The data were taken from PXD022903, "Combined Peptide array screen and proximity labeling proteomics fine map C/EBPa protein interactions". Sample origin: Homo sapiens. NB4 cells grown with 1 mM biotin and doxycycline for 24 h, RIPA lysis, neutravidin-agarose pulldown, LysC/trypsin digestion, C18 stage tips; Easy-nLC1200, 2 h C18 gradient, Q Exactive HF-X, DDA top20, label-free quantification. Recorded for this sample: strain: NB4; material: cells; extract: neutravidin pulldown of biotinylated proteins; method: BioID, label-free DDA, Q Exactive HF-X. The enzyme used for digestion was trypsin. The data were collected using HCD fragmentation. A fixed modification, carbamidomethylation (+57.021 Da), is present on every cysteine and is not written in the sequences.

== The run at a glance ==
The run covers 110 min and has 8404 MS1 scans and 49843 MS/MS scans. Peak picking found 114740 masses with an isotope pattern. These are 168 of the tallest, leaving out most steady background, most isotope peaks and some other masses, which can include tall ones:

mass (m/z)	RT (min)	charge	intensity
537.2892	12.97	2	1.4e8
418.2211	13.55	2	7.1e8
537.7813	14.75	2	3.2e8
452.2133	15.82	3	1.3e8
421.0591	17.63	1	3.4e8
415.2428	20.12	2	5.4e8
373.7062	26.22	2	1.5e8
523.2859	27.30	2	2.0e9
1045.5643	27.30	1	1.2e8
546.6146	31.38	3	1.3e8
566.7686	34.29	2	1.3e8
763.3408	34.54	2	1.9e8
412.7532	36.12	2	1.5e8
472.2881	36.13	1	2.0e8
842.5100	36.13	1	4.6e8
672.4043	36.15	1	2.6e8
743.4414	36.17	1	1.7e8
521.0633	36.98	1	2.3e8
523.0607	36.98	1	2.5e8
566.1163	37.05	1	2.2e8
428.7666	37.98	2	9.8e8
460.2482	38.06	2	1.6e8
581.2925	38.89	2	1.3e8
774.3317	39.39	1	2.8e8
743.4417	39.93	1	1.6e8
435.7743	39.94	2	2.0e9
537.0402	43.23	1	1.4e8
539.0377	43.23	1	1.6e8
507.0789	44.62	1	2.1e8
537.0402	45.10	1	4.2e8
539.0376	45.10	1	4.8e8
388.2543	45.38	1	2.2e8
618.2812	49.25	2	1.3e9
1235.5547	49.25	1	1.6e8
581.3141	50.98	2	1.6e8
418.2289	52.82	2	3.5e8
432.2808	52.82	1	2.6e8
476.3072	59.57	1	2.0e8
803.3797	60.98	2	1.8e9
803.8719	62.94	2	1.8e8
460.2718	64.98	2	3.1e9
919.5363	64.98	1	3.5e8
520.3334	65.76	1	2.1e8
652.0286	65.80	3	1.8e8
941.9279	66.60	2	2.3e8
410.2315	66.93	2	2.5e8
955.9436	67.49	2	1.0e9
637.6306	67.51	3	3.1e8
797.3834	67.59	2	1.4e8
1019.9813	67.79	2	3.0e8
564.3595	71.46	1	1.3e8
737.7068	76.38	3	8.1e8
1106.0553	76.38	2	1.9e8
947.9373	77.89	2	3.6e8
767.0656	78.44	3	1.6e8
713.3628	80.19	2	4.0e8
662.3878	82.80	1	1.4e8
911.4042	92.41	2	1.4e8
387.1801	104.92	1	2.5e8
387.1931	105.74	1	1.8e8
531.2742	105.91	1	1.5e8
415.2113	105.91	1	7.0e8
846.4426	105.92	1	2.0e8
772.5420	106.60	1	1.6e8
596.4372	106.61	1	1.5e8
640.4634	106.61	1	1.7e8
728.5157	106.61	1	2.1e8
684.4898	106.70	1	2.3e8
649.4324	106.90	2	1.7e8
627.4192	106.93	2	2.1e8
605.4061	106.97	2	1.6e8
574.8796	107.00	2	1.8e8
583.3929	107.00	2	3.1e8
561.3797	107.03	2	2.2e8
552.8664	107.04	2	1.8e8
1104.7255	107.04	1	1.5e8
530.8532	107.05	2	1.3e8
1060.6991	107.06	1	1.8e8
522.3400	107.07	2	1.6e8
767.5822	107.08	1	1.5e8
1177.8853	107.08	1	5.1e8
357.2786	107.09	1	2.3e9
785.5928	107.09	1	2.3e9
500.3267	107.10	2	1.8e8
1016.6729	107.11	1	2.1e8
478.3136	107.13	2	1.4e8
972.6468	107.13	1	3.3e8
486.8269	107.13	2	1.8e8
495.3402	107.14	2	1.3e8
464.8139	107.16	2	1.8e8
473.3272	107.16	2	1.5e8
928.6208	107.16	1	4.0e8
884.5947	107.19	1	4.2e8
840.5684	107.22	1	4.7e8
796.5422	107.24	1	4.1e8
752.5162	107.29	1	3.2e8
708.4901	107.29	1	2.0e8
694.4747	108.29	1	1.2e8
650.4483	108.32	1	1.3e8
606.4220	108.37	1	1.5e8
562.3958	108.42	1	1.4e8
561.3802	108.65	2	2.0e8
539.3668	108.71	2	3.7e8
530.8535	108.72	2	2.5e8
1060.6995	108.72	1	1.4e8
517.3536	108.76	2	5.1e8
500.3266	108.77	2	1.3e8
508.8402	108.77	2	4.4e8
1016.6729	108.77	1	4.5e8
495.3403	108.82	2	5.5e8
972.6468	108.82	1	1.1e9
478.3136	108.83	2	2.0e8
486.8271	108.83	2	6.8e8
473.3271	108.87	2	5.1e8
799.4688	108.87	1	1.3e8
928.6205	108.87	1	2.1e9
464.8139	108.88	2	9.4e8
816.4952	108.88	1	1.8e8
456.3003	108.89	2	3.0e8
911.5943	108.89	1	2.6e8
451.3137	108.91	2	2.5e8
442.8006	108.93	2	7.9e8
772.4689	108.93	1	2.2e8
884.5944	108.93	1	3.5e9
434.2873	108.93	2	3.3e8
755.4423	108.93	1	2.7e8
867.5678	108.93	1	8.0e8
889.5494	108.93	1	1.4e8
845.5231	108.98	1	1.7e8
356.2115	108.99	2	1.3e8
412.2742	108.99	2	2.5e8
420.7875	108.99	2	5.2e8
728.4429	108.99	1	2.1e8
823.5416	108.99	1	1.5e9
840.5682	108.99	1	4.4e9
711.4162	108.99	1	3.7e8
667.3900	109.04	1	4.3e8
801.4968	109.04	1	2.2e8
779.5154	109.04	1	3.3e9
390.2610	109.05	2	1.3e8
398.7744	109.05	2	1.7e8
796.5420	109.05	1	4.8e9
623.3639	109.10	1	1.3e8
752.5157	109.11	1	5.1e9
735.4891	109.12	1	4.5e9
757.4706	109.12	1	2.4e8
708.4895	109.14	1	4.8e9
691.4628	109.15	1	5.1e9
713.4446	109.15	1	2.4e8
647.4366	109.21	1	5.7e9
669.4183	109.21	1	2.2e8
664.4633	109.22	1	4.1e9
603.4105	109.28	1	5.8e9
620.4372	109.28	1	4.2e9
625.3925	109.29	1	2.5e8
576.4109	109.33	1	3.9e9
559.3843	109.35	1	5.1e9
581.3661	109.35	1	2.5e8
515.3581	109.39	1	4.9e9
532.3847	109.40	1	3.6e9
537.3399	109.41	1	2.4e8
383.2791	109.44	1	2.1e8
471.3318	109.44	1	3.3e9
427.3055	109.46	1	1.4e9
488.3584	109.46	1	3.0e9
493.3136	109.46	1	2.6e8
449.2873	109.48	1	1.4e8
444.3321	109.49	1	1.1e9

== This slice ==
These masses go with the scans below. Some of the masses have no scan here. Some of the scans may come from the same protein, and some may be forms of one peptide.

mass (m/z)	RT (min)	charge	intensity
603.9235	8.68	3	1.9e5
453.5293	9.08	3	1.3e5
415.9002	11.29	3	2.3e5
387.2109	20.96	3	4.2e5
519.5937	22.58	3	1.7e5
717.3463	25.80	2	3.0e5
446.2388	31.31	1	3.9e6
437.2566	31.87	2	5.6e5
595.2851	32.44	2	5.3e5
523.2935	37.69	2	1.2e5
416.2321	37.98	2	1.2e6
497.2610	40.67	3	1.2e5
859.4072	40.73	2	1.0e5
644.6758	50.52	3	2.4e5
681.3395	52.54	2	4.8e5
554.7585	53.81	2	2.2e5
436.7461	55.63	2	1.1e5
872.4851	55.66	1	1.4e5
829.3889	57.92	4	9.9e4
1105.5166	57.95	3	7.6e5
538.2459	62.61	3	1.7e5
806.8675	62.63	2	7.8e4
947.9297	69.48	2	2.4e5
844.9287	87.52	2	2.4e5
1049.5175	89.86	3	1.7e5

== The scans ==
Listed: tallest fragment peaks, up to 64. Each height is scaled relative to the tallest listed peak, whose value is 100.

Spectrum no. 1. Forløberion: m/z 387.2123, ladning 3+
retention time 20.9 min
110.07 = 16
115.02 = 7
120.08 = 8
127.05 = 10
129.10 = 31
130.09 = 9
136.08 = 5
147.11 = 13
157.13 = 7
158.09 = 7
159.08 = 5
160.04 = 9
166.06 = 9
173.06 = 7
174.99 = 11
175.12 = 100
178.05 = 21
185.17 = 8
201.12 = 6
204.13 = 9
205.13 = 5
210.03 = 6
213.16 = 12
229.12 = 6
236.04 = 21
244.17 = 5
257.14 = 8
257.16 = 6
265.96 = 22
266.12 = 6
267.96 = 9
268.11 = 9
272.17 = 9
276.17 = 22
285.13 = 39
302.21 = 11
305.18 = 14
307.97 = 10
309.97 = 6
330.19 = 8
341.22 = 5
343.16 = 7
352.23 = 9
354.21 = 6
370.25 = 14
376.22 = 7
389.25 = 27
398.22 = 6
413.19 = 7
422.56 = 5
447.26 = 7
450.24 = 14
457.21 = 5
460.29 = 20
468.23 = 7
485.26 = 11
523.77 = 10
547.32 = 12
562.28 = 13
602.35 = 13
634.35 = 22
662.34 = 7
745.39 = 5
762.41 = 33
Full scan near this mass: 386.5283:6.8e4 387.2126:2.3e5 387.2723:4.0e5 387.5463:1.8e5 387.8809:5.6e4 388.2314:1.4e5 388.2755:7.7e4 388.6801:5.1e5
Suggested sequence: IFHQSSALTR
P(correct): 99%
Protein: Zinc finger protein 655 (ZNF655, Q8N720)
Matched peaks:
| m/z | ion |
|---|---|
| 175.12 | y1 +R |
| 276.17 | y2 +T |
| 389.25 | y3 +L |
| 460.29 | y4 +A |
| 547.32 | y5 +S |
| 634.35 | y6 +S |
| 762.41 | y7 +Q |
| 450.24 | y8++ +H |
| 523.77 | y9++ +F |
| 398.22 | b3 +IFH |
| 158.09 | y1-NH3 |
| 745.39 | y7-NH3 |
| 413.19 | internal FHQ |
| 110.07 | imm(H) |
| 120.08 | imm(F) |

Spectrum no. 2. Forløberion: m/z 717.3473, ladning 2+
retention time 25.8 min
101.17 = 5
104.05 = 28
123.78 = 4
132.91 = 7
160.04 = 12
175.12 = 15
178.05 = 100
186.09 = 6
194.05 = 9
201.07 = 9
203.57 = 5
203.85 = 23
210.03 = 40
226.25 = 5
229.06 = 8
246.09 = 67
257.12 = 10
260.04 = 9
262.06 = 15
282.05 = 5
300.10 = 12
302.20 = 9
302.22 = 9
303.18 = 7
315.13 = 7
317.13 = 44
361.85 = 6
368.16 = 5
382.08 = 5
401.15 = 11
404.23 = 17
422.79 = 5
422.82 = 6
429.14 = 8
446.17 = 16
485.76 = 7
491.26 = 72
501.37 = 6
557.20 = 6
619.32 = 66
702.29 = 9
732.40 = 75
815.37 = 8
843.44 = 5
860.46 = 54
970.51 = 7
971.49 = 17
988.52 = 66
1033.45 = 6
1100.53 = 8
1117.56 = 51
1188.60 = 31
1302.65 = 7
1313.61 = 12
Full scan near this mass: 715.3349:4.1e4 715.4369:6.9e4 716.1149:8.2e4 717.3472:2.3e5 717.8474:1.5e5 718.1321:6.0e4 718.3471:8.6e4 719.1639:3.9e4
Suggested sequence: MNAEQQLQSTQR
P(correct): 99%
Protein: TRAF3-interacting JNK-activating modulator (TRAF3IP3, Q9Y228)
Matched peaks:
| m/z | ion |
|---|---|
| 175.12 | y1 +R |
| 303.18 | y2 +Q |
| 404.23 | y3 +T |
| 491.26 | y4 +S |
| 619.32 | y5 +Q |
| 732.40 | y6 +L |
| 860.46 | y7 +Q |
| 988.52 | y8 +Q |
| 1117.56 | y9 +E |
| 1188.60 | y10 +A |
| 1302.65 | y11 +N |
| 246.09 | b2 +MN |
| 317.13 | b3 +A |
| 446.17 | b4 +E |
| 702.29 | b6 +QQ |
| 815.37 | b7 +L |
| 843.44 | y7-NH3 |
| 970.51 | y8-H2O |
| 971.49 | y8-NH3 |
| 485.76 | y8-H2O++ |
| 1100.53 | y9-NH3 |
| 229.06 | b2-NH3 |
| 300.10 | b3-NH3 |
| 429.14 | b4-NH3 |
| 557.20 | b5-NH3 |
| 186.09 | internal NA |
| 257.12 | internal QQ |
| 315.13 | internal NAE |
| 104.05 | imm(M) |

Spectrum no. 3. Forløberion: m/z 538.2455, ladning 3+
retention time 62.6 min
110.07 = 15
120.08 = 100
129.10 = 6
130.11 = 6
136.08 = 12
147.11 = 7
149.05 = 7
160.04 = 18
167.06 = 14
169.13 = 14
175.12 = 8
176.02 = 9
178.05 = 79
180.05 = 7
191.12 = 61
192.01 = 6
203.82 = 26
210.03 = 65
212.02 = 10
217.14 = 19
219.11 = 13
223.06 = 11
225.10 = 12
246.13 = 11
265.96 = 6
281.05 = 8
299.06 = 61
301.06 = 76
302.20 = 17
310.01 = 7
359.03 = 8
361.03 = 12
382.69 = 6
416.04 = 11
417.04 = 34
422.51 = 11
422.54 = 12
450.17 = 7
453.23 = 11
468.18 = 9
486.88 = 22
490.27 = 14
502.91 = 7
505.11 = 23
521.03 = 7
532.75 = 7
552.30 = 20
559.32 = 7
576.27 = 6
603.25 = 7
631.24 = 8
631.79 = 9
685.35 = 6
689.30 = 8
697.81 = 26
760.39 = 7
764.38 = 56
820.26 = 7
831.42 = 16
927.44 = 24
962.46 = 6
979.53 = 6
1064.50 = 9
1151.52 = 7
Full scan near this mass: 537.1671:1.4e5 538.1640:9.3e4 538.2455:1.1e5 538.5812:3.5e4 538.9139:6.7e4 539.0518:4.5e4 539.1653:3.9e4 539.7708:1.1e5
Suggested sequence: AFNESHYPDVFMR
P(correct): 99%
Protein: Homeobox protein unc-4 homolog (UNCX, A6NJT0)
Matched peaks:
| m/z | ion |
|---|---|
| 175.12 | y1 +R |
| 453.23 | y3 +FM |
| 552.30 | y4 +V |
| 764.38 | y6 +PD |
| 382.69 | y6++ |
| 927.44 | y7 +Y |
| 1064.50 | y8 +H |
| 532.75 | y8++ |
| 1151.52 | y9 +S |
| 576.27 | y9++ |
| 697.81 | y11++ +NE |
| 219.11 | b2 +AF |
| 631.79 | y10-H2O++ |
| 689.30 | y11-NH3++ |
| 191.12 | a2 |
| 468.18 | internal NESH |
| 110.07 | imm(H) |
| 120.08 | imm(F) |
| 136.08 | imm(Y) |

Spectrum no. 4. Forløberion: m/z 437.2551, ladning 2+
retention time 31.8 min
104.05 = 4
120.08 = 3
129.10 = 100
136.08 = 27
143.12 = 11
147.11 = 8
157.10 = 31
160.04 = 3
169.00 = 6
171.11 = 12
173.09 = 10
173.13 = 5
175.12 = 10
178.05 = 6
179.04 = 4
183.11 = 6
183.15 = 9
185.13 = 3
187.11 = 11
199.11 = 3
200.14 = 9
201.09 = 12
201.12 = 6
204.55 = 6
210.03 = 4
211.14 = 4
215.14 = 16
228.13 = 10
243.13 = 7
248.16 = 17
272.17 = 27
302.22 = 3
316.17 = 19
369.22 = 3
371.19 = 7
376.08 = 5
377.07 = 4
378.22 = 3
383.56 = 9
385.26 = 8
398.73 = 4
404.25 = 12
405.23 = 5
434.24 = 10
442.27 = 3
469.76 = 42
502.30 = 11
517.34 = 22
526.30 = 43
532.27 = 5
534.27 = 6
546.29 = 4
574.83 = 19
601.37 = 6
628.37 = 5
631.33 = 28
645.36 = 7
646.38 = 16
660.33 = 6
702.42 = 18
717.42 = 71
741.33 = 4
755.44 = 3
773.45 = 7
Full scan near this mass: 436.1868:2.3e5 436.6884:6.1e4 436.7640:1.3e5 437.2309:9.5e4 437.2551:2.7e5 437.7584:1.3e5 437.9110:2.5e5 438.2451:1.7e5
Suggested sequence: GVAELGVTK
P(correct): 99%
Protein: Protein FAM32A (FAM32A, Q9Y421)
Matched peaks:
| m/z | ion |
|---|---|
| 147.11 | y1 +K |
| 248.16 | y2 +T |
| 404.25 | y4 +GV |
| 517.34 | y5 +L |
| 646.38 | y6 +E |
| 717.42 | y7 +A |
| 157.10 | b2 +GV |
| 228.13 | b3 +A |
| 628.37 | y6-H2O |
| 129.10 | a2 |
| 200.14 | a3 |
| 371.19 | internal AELG |

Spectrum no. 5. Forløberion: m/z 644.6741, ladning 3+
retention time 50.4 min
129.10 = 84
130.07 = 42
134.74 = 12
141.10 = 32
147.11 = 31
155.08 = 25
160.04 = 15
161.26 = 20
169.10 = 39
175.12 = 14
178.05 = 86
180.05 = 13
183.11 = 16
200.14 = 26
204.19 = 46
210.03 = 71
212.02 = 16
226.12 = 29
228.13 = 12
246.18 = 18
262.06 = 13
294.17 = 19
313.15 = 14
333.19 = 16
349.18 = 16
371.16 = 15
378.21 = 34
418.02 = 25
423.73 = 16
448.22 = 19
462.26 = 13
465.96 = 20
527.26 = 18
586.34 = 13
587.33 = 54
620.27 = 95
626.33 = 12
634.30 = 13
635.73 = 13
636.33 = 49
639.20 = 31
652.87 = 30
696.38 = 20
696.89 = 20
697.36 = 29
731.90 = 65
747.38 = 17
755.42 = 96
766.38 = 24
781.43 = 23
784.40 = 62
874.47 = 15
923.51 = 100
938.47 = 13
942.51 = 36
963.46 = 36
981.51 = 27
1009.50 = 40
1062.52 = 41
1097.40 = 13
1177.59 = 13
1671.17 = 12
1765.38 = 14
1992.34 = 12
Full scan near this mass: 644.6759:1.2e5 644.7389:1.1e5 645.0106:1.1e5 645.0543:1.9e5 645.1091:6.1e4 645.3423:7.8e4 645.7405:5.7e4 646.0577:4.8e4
Suggested sequence: RSPDAVASPGAPAPAPAPFR
P(correct): 90%
Protein: Homeobox protein unc-4 homolog (UNCX, A6NJT0)
Matched peaks:
| m/z | ion |
|---|---|
| 175.12 | y1 +R |
| 587.33 | y5 |
| 294.17 | y5++ |
| 755.42 | y7 +PA |
| 378.21 | y7++ |
| 923.51 | y9 +PA |
| 462.26 | y9++ |
| 527.26 | b5 |
| 626.33 | b6 +V |
| 697.36 | b7 +A |
| 349.18 | b7++ |
| 784.40 | b8 +S |
| 938.47 | b10 +PG |
| 1009.50 | b11 +A |
| 1177.59 | b13 +PA |
| 766.38 | b8-H2O |
| 981.51 | a11 |
| 226.12 | internal PGA |
| 313.15 | internal ASPG |
| 371.16 | internal SPDA |
Apparently also in the isolation window: QVVSELAECVR/2 at m/z 645.33, with b2 228.13, y5 634.30, y6 747.38, y8 963.46, y9 1062.52

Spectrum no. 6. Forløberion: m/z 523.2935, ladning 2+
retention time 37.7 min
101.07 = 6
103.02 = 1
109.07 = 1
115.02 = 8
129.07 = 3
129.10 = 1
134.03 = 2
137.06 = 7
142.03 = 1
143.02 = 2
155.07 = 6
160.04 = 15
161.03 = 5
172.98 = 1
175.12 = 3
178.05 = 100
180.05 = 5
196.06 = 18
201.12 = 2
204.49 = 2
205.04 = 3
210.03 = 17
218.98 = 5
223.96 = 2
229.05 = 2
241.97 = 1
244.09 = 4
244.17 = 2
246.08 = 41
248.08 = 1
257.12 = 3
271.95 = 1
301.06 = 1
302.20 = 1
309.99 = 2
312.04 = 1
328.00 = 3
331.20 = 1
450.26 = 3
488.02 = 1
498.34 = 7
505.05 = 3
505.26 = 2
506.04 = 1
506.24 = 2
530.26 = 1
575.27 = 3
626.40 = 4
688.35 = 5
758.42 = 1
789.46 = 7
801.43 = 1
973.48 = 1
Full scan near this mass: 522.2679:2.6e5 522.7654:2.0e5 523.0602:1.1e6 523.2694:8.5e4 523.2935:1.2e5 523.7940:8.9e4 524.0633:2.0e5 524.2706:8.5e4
Suggested sequence: GAQYQPILR
P(correct): 90%
Protein: DNA (cytosine-5)-methyltransferase 1 (DNMT1, P26358)
Matched peaks:
| m/z | ion |
|---|---|
| 175.12 | y1 +R |
| 498.34 | y4 +PIL |
| 626.40 | y5 +Q |
| 789.46 | y6 +Y |
| 129.07 | b2 +GA |
| 257.12 | b3 +Q |
| 101.07 | a2 |
Apparently also in the isolation window: AGDLLEDSPK/2 at m/z 522.76, with b3 244.09, y2 244.17, y3 331.20, y5 575.27, y6 688.35, y7 801.43, y9 973.48

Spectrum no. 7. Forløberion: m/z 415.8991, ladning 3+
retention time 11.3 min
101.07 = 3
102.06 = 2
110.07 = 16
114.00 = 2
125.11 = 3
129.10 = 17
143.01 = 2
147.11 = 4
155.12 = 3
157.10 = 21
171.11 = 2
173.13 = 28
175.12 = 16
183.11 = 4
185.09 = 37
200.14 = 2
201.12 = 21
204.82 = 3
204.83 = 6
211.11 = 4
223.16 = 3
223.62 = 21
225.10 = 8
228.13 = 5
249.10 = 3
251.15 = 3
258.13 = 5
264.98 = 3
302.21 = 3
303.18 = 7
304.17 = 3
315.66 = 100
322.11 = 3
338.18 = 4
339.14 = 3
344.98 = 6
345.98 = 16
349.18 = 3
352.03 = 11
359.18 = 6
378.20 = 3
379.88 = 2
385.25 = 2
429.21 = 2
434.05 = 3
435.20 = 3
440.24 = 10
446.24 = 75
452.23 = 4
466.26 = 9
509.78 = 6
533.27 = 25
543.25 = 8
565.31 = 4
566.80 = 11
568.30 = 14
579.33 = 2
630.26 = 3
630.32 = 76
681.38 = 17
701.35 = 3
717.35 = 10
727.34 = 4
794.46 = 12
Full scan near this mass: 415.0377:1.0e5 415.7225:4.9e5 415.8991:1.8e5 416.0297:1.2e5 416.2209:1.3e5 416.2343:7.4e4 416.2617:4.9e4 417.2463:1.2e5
Suggested sequence: LNSHLIQHQR
P(correct): 99%
Protein: Zinc finger protein 655 (ZNF655, Q8N720)
Matched peaks:
| m/z | ion |
|---|---|
| 175.12 | y1 +R |
| 303.18 | y2 +Q |
| 440.24 | y3 +H |
| 568.30 | y4 +Q |
| 681.38 | y5 +I |
| 794.46 | y6 +L |
| 466.26 | y7++ +H |
| 509.78 | y8++ +S |
| 566.80 | y9++ +N |
| 378.20 | y9+++ |
| 228.13 | b2 +LN |
| 452.23 | b4 +SH |
| 565.31 | b5 +L |
| 211.11 | b2-NH3 |
| 435.20 | b4-NH3 |
| 200.14 | a2 |
| 101.07 | imm(Q) |
| 110.07 | imm(H) |

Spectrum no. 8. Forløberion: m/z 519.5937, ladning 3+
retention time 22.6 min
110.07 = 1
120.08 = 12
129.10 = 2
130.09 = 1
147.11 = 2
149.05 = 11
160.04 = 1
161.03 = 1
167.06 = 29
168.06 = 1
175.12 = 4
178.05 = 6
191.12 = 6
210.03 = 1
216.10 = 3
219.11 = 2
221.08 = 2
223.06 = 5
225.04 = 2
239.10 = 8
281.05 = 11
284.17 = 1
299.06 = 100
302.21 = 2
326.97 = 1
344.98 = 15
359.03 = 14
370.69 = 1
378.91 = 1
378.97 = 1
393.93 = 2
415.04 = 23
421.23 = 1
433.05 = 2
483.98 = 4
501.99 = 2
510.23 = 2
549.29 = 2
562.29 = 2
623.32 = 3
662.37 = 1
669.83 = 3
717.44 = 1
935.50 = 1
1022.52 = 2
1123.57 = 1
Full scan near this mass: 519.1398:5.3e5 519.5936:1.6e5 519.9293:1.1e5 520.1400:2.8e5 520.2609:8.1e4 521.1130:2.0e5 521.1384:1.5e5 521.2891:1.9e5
Suggested sequence: AFSQTSCLIQHHK
P(correct): 90%
Protein: Zinc finger protein 655 (ZNF655, Q8N720)
Matched peaks:
| m/z | ion |
|---|---|
| 147.11 | y1 +K |
| 284.17 | y2 +H |
| 421.23 | y3 +H |
| 549.29 | y4 +Q |
| 662.37 | y5 +I |
| 935.50 | y7 +CL |
| 1022.52 | y8 +S |
| 1123.57 | y9 +T |
| 562.29 | y9++ |
| 669.83 | y11++ +SQ |
| 219.11 | b2 +AF |
| 129.10 | y1-H2O |
| 130.09 | y1-NH3 |
| 191.12 | a2 |
| 110.07 | imm(H) |
| 120.08 | imm(F) |

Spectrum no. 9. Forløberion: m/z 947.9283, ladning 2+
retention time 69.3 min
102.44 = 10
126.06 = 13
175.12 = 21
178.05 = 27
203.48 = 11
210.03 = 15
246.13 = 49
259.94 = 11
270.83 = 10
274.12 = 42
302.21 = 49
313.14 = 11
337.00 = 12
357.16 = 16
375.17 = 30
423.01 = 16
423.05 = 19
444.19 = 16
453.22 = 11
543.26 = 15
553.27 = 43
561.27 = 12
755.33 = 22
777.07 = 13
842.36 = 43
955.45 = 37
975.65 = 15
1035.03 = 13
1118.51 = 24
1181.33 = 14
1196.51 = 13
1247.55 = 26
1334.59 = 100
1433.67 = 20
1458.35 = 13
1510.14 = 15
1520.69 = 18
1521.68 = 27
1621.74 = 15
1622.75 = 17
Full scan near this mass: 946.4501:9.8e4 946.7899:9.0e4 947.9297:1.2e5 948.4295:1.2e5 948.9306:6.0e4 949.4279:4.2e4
Suggested sequence: CLTSVSEYISSDGSYAR
P(correct): 99%
Protein: Zinc finger protein 12 (ZNF12, P17014)
Matched peaks:
| m/z | ion |
|---|---|
| 175.12 | y1 +R |
| 553.27 | y5 |
| 755.33 | y7 +SD |
| 842.36 | y8 +S |
| 955.45 | y9 +I |
| 1118.51 | y10 +Y |
| 1247.55 | y11 +E |
| 1334.59 | y12 +S |
| 1520.69 | y14 +SV |
| 1621.74 | y15 +T |
| 274.12 | b2 +CL |
| 375.17 | b3 +T |
| 561.27 | b5 +SV |
| 357.16 | b3-H2O |
| 444.19 | b4-H2O |
| 543.26 | b5-H2O |
| 246.13 | a2 |
| 1521.68 | y14 isotope |
| 1622.75 | y15 isotope |

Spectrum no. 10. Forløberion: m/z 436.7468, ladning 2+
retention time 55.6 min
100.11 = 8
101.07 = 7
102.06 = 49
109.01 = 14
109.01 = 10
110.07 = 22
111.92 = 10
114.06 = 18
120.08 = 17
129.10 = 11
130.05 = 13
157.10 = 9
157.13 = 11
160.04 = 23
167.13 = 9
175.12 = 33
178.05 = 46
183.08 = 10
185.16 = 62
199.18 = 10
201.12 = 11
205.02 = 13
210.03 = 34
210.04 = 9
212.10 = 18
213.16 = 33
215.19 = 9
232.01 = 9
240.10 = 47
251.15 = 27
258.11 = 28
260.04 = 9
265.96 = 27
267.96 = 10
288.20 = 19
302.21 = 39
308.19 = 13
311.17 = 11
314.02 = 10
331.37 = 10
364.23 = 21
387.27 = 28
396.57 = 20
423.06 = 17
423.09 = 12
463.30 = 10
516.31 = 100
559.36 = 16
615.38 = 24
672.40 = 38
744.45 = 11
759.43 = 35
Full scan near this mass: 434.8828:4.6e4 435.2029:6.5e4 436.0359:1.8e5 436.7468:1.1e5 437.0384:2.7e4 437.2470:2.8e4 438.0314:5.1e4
Suggested sequence: (+42.01)-ASGVEVLR
P(correct): 99%
Protein: Zinc finger and BTB domain-containing protein 12 (ZBTB12, Q9Y330)
Matched peaks:
| m/z | ion |
|---|---|
| 175.12 | y1 +R |
| 288.20 | y2 +L |
| 387.27 | y3 +V |
| 516.31 | y4 +E |
| 615.38 | y5 +V |
| 308.19 | y5++ |
| 672.40 | y6 +G |
| 759.43 | y7 +S |
| 114.06 | b1 +(+42.01)-A |
| 258.11 | b3 +SG |
| 183.08 | b2-H2O |
| 240.10 | b3-H2O |
| 102.06 | imm(E) |

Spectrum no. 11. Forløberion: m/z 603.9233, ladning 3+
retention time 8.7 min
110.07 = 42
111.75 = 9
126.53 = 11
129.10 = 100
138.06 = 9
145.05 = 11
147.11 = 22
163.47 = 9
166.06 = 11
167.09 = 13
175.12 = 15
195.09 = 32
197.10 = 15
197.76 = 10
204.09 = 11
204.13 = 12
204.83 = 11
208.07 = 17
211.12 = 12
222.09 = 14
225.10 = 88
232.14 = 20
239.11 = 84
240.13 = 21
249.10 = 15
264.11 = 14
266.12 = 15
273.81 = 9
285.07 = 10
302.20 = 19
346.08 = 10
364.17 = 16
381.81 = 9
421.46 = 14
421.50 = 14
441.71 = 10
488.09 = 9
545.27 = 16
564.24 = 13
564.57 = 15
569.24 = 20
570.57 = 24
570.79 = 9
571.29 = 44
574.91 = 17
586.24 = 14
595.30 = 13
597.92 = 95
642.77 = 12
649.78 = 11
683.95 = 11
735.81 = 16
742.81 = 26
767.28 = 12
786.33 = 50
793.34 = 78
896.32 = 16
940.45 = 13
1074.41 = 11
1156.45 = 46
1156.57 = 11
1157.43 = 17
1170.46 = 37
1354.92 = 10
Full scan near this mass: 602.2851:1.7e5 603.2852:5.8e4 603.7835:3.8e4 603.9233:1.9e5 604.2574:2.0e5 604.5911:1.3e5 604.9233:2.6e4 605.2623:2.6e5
Suggested sequence: not identified

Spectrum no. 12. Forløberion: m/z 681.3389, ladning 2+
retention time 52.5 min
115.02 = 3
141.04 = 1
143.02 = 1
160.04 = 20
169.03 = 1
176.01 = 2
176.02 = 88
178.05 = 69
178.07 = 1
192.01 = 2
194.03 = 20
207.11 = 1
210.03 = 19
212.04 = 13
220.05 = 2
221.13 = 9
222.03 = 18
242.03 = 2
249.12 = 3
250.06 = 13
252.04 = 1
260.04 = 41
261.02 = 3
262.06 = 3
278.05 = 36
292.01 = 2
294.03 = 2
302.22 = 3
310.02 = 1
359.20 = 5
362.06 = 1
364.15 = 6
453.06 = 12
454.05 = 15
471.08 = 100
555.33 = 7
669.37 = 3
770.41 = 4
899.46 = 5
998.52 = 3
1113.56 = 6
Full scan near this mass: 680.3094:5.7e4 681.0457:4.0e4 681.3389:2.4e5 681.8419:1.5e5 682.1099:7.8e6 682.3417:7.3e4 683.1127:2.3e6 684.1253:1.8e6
Suggested sequence: TFDVETNPVPSR
P(correct): 90%
Protein: Zinc finger protein 12 (ZNF12, P17014)
Matched peaks:
| m/z | ion |
|---|---|
| 359.20 | y3 +PSR |
| 555.33 | y5 +PV |
| 669.37 | y6 +N |
| 770.41 | y7 +T |
| 899.46 | y8 +E |
| 998.52 | y9 +V |
| 1113.56 | y10 +D |
| 249.12 | b2 +TF |
| 364.15 | b3 +D |
| 221.13 | a2 |

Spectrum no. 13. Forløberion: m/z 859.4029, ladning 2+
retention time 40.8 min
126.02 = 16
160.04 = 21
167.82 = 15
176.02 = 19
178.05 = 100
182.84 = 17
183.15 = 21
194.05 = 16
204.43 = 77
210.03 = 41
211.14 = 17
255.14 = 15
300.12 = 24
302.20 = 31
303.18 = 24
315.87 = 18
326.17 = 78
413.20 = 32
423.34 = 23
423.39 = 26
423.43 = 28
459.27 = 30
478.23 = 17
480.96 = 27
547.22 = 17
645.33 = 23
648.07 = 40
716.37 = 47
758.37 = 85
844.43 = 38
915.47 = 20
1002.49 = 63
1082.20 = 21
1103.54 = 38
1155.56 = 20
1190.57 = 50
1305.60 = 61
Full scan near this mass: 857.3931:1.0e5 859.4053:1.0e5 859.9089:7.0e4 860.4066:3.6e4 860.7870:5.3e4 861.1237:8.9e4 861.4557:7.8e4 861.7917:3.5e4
Suggested sequence: SDPLDSTSAQAGEGVQR
P(correct): 99%
Protein: Docking protein 1 (DOK1, Q99704)
Matched peaks:
| m/z | ion |
|---|---|
| 303.18 | y2 +QR |
| 459.27 | y4 +GV |
| 645.33 | y6 +GE |
| 716.37 | y7 +A |
| 844.43 | y8 +Q |
| 915.47 | y9 +A |
| 1002.49 | y10 +S |
| 1103.54 | y11 +T |
| 1190.57 | y12 +S |
| 1305.60 | y13 +D |
| 758.37 | y15++ +PL |
| 300.12 | b3 +SDP |
| 413.20 | b4 +L |
| 183.15 | internal PL-CO |
| 211.14 | internal PL |
| 326.17 | internal DPL |

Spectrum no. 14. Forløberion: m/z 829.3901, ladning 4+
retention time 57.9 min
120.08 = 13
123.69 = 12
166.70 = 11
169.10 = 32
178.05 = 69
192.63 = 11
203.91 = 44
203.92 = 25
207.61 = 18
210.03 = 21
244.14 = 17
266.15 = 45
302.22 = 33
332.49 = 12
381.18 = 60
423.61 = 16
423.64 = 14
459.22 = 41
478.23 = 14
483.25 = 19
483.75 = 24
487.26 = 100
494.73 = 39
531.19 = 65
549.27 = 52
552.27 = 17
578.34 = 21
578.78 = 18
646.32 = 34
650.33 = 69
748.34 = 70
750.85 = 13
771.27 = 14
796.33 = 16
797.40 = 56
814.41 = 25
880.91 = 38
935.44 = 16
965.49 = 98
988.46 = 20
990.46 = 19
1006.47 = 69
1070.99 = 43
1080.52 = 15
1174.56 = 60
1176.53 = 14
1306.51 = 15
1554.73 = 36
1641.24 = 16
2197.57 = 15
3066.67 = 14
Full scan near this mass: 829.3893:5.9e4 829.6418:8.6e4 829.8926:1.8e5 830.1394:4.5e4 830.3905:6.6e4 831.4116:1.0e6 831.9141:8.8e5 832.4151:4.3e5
Suggested sequence: GPGAHASGAAGTAPAPPGEPPAPGTCDPAFYPSQR
P(correct): 90%
Protein: Homeobox protein unc-4 homolog (UNCX, A6NJT0)
Matched peaks:
| m/z | ion |
|---|---|
| 487.26 | y4 |
| 244.14 | y4++ |
| 650.33 | y5 +Y |
| 797.40 | y6 +F |
| 965.49 | y8 +PA |
| 483.25 | y8++ |
| 1080.52 | y9 +D |
| 748.34 | y13++ |
| 880.91 | y16++ +PPA |
| 1070.99 | y20++ |
| 935.44 | b12 |
| 1006.47 | b13 +A |
| 552.27 | b14++ +P |
| 1174.56 | b15 +A |
| 1554.73 | b19 |
| 459.22 | b12-H2O++ |
| 988.46 | b13-H2O |
| 494.73 | b13-H2O++ |
| 578.78 | b15-H2O++ |
| 169.10 | internal AP |
| 266.15 | internal PAP |
| 381.18 | internal PPGE |
| 478.23 | internal PPGEP |
| 531.19 | internal PGTCD |
| 549.27 | internal PAPPGE |
| 120.08 | imm(F) |

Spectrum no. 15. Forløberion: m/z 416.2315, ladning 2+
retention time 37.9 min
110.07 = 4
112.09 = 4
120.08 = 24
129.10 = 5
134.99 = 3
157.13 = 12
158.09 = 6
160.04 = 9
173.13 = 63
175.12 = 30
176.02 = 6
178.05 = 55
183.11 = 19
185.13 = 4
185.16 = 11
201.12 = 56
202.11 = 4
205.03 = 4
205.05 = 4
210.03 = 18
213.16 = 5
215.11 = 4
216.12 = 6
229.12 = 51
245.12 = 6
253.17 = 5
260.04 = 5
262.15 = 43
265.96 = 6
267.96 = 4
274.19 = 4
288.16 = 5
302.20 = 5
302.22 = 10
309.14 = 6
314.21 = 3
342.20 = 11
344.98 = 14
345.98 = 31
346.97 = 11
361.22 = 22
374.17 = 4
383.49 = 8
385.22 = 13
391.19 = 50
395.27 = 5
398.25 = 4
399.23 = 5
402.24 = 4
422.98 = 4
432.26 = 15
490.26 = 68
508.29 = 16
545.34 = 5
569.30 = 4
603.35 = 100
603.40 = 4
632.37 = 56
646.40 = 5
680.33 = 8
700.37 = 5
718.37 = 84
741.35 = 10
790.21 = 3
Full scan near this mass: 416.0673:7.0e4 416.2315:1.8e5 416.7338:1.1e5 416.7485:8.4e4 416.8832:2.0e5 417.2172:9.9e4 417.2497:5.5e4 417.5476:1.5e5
Suggested sequence: LDLVESR
P(correct): 99%
Protein: Homeobox protein unc-4 homolog (UNCX, A6NJT0)
Matched peaks:
| m/z | ion |
|---|---|
| 175.12 | y1 +R |
| 262.15 | y2 +S |
| 391.19 | y3 +E |
| 490.26 | y4 +V |
| 603.35 | y5 +L |
| 718.37 | y6 +D |
| 229.12 | b2 +LD |
| 342.20 | b3 +L |
| 158.09 | y1-NH3 |
| 245.12 | y2-NH3 |
| 374.17 | y3-NH3 |
| 700.37 | y6-H2O |
| 201.12 | a2 |
| 314.21 | a3 |
| 185.16 | internal LV-CO |
| 213.16 | internal LV |
| 112.09 | imm(R-NH3) |

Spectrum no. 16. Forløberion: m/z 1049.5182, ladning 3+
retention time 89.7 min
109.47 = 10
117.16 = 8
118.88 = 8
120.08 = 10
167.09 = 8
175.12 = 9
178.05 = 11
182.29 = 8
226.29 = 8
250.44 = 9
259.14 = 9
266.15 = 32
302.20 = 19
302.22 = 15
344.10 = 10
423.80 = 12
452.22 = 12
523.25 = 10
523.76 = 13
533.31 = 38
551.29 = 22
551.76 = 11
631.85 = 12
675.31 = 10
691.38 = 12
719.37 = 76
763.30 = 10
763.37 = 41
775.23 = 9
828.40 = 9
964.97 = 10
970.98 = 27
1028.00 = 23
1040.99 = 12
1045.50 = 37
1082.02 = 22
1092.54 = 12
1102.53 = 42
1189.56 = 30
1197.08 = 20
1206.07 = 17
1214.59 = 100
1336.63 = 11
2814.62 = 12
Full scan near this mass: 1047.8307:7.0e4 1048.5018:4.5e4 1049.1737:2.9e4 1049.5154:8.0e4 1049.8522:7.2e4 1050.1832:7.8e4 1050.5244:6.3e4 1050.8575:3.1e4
Suggested sequence: DAPPAPAVPPAPPAQASFGAFSGPGGAPDSAFAR
P(correct): 90%
Protein: Homeobox protein unc-4 homolog (UNCX, A6NJT0)
Matched peaks:
| m/z | ion |
|---|---|
| 175.12 | y1 +R |
| 551.29 | y5 |
| 763.37 | y7 +PD |
| 1045.50 | y11 |
| 523.25 | y11++ |
| 1102.53 | y12 +G |
| 551.76 | y12++ |
| 1189.56 | y13 +S |
| 1336.63 | y14 +F |
| 1082.02 | y23++ |
| 1214.59 | y26++ +PPA |
| 452.22 | b5 |
| 719.37 | b8 +PAV |
| 1206.07 | y26-NH3++ |
| 691.38 | a8 |
| 266.15 | internal APP |
| 533.31 | internal PPAPAV |
| 120.08 | imm(F) |
| 523.76 | y11++ isotope |

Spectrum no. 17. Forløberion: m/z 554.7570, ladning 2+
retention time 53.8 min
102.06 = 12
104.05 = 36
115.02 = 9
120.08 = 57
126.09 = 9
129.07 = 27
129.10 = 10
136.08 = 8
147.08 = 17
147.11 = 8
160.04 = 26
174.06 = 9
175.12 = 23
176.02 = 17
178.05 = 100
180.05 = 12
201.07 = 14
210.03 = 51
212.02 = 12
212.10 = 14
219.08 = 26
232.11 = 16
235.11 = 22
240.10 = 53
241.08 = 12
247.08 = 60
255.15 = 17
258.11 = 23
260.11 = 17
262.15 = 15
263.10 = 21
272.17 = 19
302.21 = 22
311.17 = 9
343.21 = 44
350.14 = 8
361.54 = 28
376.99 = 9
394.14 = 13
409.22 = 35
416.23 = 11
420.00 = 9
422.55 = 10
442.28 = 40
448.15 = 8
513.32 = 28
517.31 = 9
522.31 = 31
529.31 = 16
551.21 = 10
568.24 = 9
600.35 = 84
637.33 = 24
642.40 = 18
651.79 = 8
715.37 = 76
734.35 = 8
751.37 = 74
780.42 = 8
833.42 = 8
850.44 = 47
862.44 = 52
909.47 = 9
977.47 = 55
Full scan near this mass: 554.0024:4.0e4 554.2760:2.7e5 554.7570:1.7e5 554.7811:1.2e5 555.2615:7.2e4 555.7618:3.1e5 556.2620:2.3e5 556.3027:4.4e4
Suggested sequence: MDFDSAVAPR
P(correct): 99%
Protein: DNA topoisomerase 2-alpha (TOP2A, P11388)
Matched peaks:
| m/z | ion |
|---|---|
| 175.12 | y1 +R |
| 272.17 | y2 +P |
| 343.21 | y3 +A |
| 442.28 | y4 +V |
| 513.32 | y5 +A |
| 600.35 | y6 +S |
| 715.37 | y7 +D |
| 862.44 | y8 +F |
| 977.47 | y9 +D |
| 247.08 | b2 +MD |
| 394.14 | b3 +F |
| 255.15 | y2-NH3 |
| 219.08 | a2 |
| 350.14 | internal FDS |
| 104.05 | imm(M) |
| 120.08 | imm(F) |

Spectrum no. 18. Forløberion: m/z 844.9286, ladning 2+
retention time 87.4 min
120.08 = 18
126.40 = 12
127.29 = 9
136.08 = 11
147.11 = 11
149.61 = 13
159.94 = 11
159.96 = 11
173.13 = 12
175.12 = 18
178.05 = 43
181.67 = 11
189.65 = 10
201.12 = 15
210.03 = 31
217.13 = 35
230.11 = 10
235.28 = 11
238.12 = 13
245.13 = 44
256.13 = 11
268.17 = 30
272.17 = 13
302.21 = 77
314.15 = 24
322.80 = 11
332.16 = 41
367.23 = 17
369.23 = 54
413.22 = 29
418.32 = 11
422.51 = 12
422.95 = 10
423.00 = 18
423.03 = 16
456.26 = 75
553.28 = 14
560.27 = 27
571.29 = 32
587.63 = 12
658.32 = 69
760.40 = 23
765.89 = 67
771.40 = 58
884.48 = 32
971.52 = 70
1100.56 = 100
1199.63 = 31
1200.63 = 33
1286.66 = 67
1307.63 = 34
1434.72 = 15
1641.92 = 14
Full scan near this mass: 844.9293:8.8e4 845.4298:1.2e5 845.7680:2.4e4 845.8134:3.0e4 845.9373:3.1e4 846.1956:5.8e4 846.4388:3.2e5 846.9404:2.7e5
Suggested sequence: ASPFSVESLLSDSPPR
P(correct): 99%
Protein: Homeobox protein unc-4 homolog (UNCX, A6NJT0)
Matched peaks:
| m/z | ion |
|---|---|
| 175.12 | y1 +R |
| 272.17 | y2 +P |
| 369.23 | y3 +P |
| 456.26 | y4 +S |
| 571.29 | y5 +D |
| 658.32 | y6 +S |
| 771.40 | y7 +L |
| 884.48 | y8 +L |
| 971.52 | y9 +S |
| 1100.56 | y10 +E |
| 1199.63 | y11 +V |
| 1286.66 | y12 +S |
| 765.89 | y14++ +PF |
| 256.13 | b3 +ASP |
| 238.12 | b3-H2O |
| 173.13 | internal SL-CO |
| 201.12 | internal SL |
| 217.13 | internal PF-CO |
| 245.13 | internal PF |
| 314.15 | internal SPF-H2O |
| 332.16 | internal SPF |
| 560.27 | internal PFSVE |
| 120.08 | imm(F) |
| 1200.63 | y11 isotope |

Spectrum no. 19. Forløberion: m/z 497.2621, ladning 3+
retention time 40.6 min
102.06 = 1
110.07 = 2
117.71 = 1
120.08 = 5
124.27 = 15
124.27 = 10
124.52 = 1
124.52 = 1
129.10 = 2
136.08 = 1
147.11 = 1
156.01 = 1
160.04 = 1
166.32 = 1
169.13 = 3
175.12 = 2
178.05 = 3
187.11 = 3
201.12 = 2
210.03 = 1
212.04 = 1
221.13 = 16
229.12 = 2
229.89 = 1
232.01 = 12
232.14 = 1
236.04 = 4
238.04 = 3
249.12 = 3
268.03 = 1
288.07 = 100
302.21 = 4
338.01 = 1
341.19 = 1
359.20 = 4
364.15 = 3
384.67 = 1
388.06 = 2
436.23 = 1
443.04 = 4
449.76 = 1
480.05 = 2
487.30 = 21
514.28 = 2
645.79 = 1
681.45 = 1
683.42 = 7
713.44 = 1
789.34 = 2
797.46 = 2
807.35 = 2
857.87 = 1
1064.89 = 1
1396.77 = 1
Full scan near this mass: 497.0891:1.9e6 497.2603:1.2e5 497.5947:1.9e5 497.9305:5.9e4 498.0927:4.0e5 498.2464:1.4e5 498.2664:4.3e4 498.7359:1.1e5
Against scan 12, this peptide measures about 128.10 Da heavier. The peaks in common include that scan's b2 and b3. Moved by the same mass: scan 12's y3 to 487.30 (y4 here), y5 to 683.42 (y6 here), y6 to 797.46 (y7 here).
Suggested sequence: TFDVETNPVPSRK
P(correct): 99%
Protein: Zinc finger protein 12 (ZNF12, P17014)
Matched peaks:
| m/z | ion |
|---|---|
| 147.11 | y1 +K |
| 487.30 | y4 +PSR |
| 683.42 | y6 +PV |
| 797.46 | y7 +N |
| 449.76 | y8++ +T |
| 514.28 | y9++ +E |
| 249.12 | b2 +TF |
| 364.15 | b3 +D |
| 807.35 | b7 |
| 129.10 | y1-H2O |
| 789.34 | b7-H2O |
| 221.13 | a2 |
| 341.19 | internal PSR |
| 102.06 | imm(E) |
| 120.08 | imm(F) |

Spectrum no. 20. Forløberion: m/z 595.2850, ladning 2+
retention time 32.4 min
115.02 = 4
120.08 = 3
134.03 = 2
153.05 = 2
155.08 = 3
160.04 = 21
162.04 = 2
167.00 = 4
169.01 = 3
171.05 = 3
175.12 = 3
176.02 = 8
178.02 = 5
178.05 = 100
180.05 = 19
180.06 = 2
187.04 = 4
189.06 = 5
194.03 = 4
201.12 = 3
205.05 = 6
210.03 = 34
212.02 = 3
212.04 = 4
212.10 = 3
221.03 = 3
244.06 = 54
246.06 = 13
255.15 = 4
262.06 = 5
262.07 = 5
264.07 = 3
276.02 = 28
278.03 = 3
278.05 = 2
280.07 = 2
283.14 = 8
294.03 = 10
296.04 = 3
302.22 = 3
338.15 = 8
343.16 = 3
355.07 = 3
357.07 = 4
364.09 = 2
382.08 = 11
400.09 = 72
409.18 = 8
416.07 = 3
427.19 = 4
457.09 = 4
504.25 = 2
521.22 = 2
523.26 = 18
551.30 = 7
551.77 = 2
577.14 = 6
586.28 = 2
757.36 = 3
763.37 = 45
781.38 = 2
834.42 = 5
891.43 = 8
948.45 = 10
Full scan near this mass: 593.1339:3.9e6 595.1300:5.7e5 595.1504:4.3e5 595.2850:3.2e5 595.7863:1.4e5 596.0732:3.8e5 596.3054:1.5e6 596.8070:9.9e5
Relative to scan 16, the neutral mass is about 1956.98 Da lighter. Recurring here: scan 16's y1, y5, y7, y11++ and y12++.
Suggested sequence: SGPGGAPDSAFAR
P(correct): 99%
Protein: Homeobox protein unc-4 homolog (UNCX, A6NJT0)
Matched peaks:
| m/z | ion |
|---|---|
| 175.12 | y1 +R |
| 551.30 | y5 |
| 763.37 | y7 +PD |
| 834.42 | y8 +A |
| 891.43 | y9 +G |
| 948.45 | y10 +G |
| 523.26 | y11++ +P |
| 551.77 | y12++ +G |
| 427.19 | b6 |
| 338.15 | b5-H2O |
| 409.18 | b6-H2O |
| 586.28 | p-H2O++ |
| 120.08 | imm(F) |

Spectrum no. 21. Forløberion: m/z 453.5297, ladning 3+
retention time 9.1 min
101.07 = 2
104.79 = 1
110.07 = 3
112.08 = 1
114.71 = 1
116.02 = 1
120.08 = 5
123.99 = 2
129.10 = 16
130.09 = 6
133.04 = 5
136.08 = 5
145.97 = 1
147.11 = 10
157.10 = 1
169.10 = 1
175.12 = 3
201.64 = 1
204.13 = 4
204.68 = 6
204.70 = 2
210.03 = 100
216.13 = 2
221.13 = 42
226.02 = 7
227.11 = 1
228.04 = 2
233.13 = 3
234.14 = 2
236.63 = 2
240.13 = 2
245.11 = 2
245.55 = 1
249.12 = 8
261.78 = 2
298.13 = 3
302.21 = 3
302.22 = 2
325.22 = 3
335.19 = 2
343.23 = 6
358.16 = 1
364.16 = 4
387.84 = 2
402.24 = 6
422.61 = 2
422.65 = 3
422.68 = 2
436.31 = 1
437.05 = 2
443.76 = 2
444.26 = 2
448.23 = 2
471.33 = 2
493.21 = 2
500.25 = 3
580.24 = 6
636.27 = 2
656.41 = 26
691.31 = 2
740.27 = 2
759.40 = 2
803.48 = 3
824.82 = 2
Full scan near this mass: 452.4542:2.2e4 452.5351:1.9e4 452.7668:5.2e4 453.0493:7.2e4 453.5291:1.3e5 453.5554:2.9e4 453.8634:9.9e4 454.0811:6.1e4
Suggested sequence: EKPYTCSECGK
P(correct): 90%
Protein: Zinc finger protein 655 (ZNF655, Q8N720) (or a close relative)
Matched peaks:
| m/z | ion |
|---|---|
| 147.11 | y1 +K |
| 204.13 | y2 +G |
| 364.16 | y3 +C |
| 493.21 | y4 +E |
| 580.24 | y5 +S |
| 740.27 | y6 +C |
| 129.10 | y1-H2O |
| 130.09 | y1-NH3 |
| 240.13 | b2-H2O |
| 169.10 | b3-H2O++ |
| 500.25 | b4-H2O |
| 133.04 | imm(C(cam)) |
| 136.08 | imm(Y) |
Apparently also in the isolation window: TFGQKPVK/2 at m/z 452.77, with b2 249.12, y3 343.23, y4 471.33, y6 656.41, y7 803.48

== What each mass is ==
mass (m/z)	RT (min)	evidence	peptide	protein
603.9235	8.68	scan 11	no label	-
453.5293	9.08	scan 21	EKPYTCSECGK	ZNF655 (or a close relative)
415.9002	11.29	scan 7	LNSHLIQHQR	ZNF655
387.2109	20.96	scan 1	IFHQSSALTR	ZNF655
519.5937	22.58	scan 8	AFSQTSCLIQHHK	ZNF655
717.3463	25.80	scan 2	MNAEQQLQSTQR	TRAF3IP3
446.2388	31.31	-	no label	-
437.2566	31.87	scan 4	GVAELGVTK	FAM32A
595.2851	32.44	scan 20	SGPGGAPDSAFAR	UNCX
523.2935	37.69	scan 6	GAQYQPILR	DNMT1
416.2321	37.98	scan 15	LDLVESR	UNCX
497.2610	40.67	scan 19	TFDVETNPVPSRK	ZNF12
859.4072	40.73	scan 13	SDPLDSTSAQAGEGVQR	DOK1
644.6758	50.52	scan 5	RSPDAVASPGAPAPAPAPFR	UNCX
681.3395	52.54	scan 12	TFDVETNPVPSR	ZNF12
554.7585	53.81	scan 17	MDFDSAVAPR	TOP2A
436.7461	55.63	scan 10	(+42.01)-ASGVEVLR	ZBTB12
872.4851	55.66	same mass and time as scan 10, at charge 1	(+42.01)-ASGVEVLR	ZBTB12
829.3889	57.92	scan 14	GPGAHASGAAGTAPAPPGEPPAPGTCDPAFYPSQR	UNCX
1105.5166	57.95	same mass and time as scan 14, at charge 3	GPGAHASGAAGTAPAPPGEPPAPGTCDPAFYPSQR	UNCX
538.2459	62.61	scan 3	AFNESHYPDVFMR	UNCX
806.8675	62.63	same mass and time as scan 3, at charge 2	AFNESHYPDVFMR	UNCX
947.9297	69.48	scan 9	CLTSVSEYISSDGSYAR	ZNF12
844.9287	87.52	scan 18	ASPFSVESLLSDSPPR	UNCX
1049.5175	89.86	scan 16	DAPPAPAVPPAPPAQASFGAFSGPGGAPDSAFAR	UNCX

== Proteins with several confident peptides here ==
- Scans 1, 7, 8 and 21: 4 peptides of Zinc finger protein 655 (ZNF655, Q8N720). These scans cover residues 220-229, 377-387, 391-400 and 416-428 of its 491 residues. 1 of the peptides could also come from a close relative.
- Scans 3, 5, 14, 15, 16, 18 and 20: 7 peptides of Homeobox protein unc-4 homolog (UNCX, A6NJT0). These scans cover residues 123-135, 142-148, 256-290, 329-344 and 408-461 of its 531 residues.
- Scans 9, 12 and 19: 3 peptides of Zinc finger protein 12 (ZNF12, P17014). These scans cover residues 120-132 and 146-162 of its 697 residues.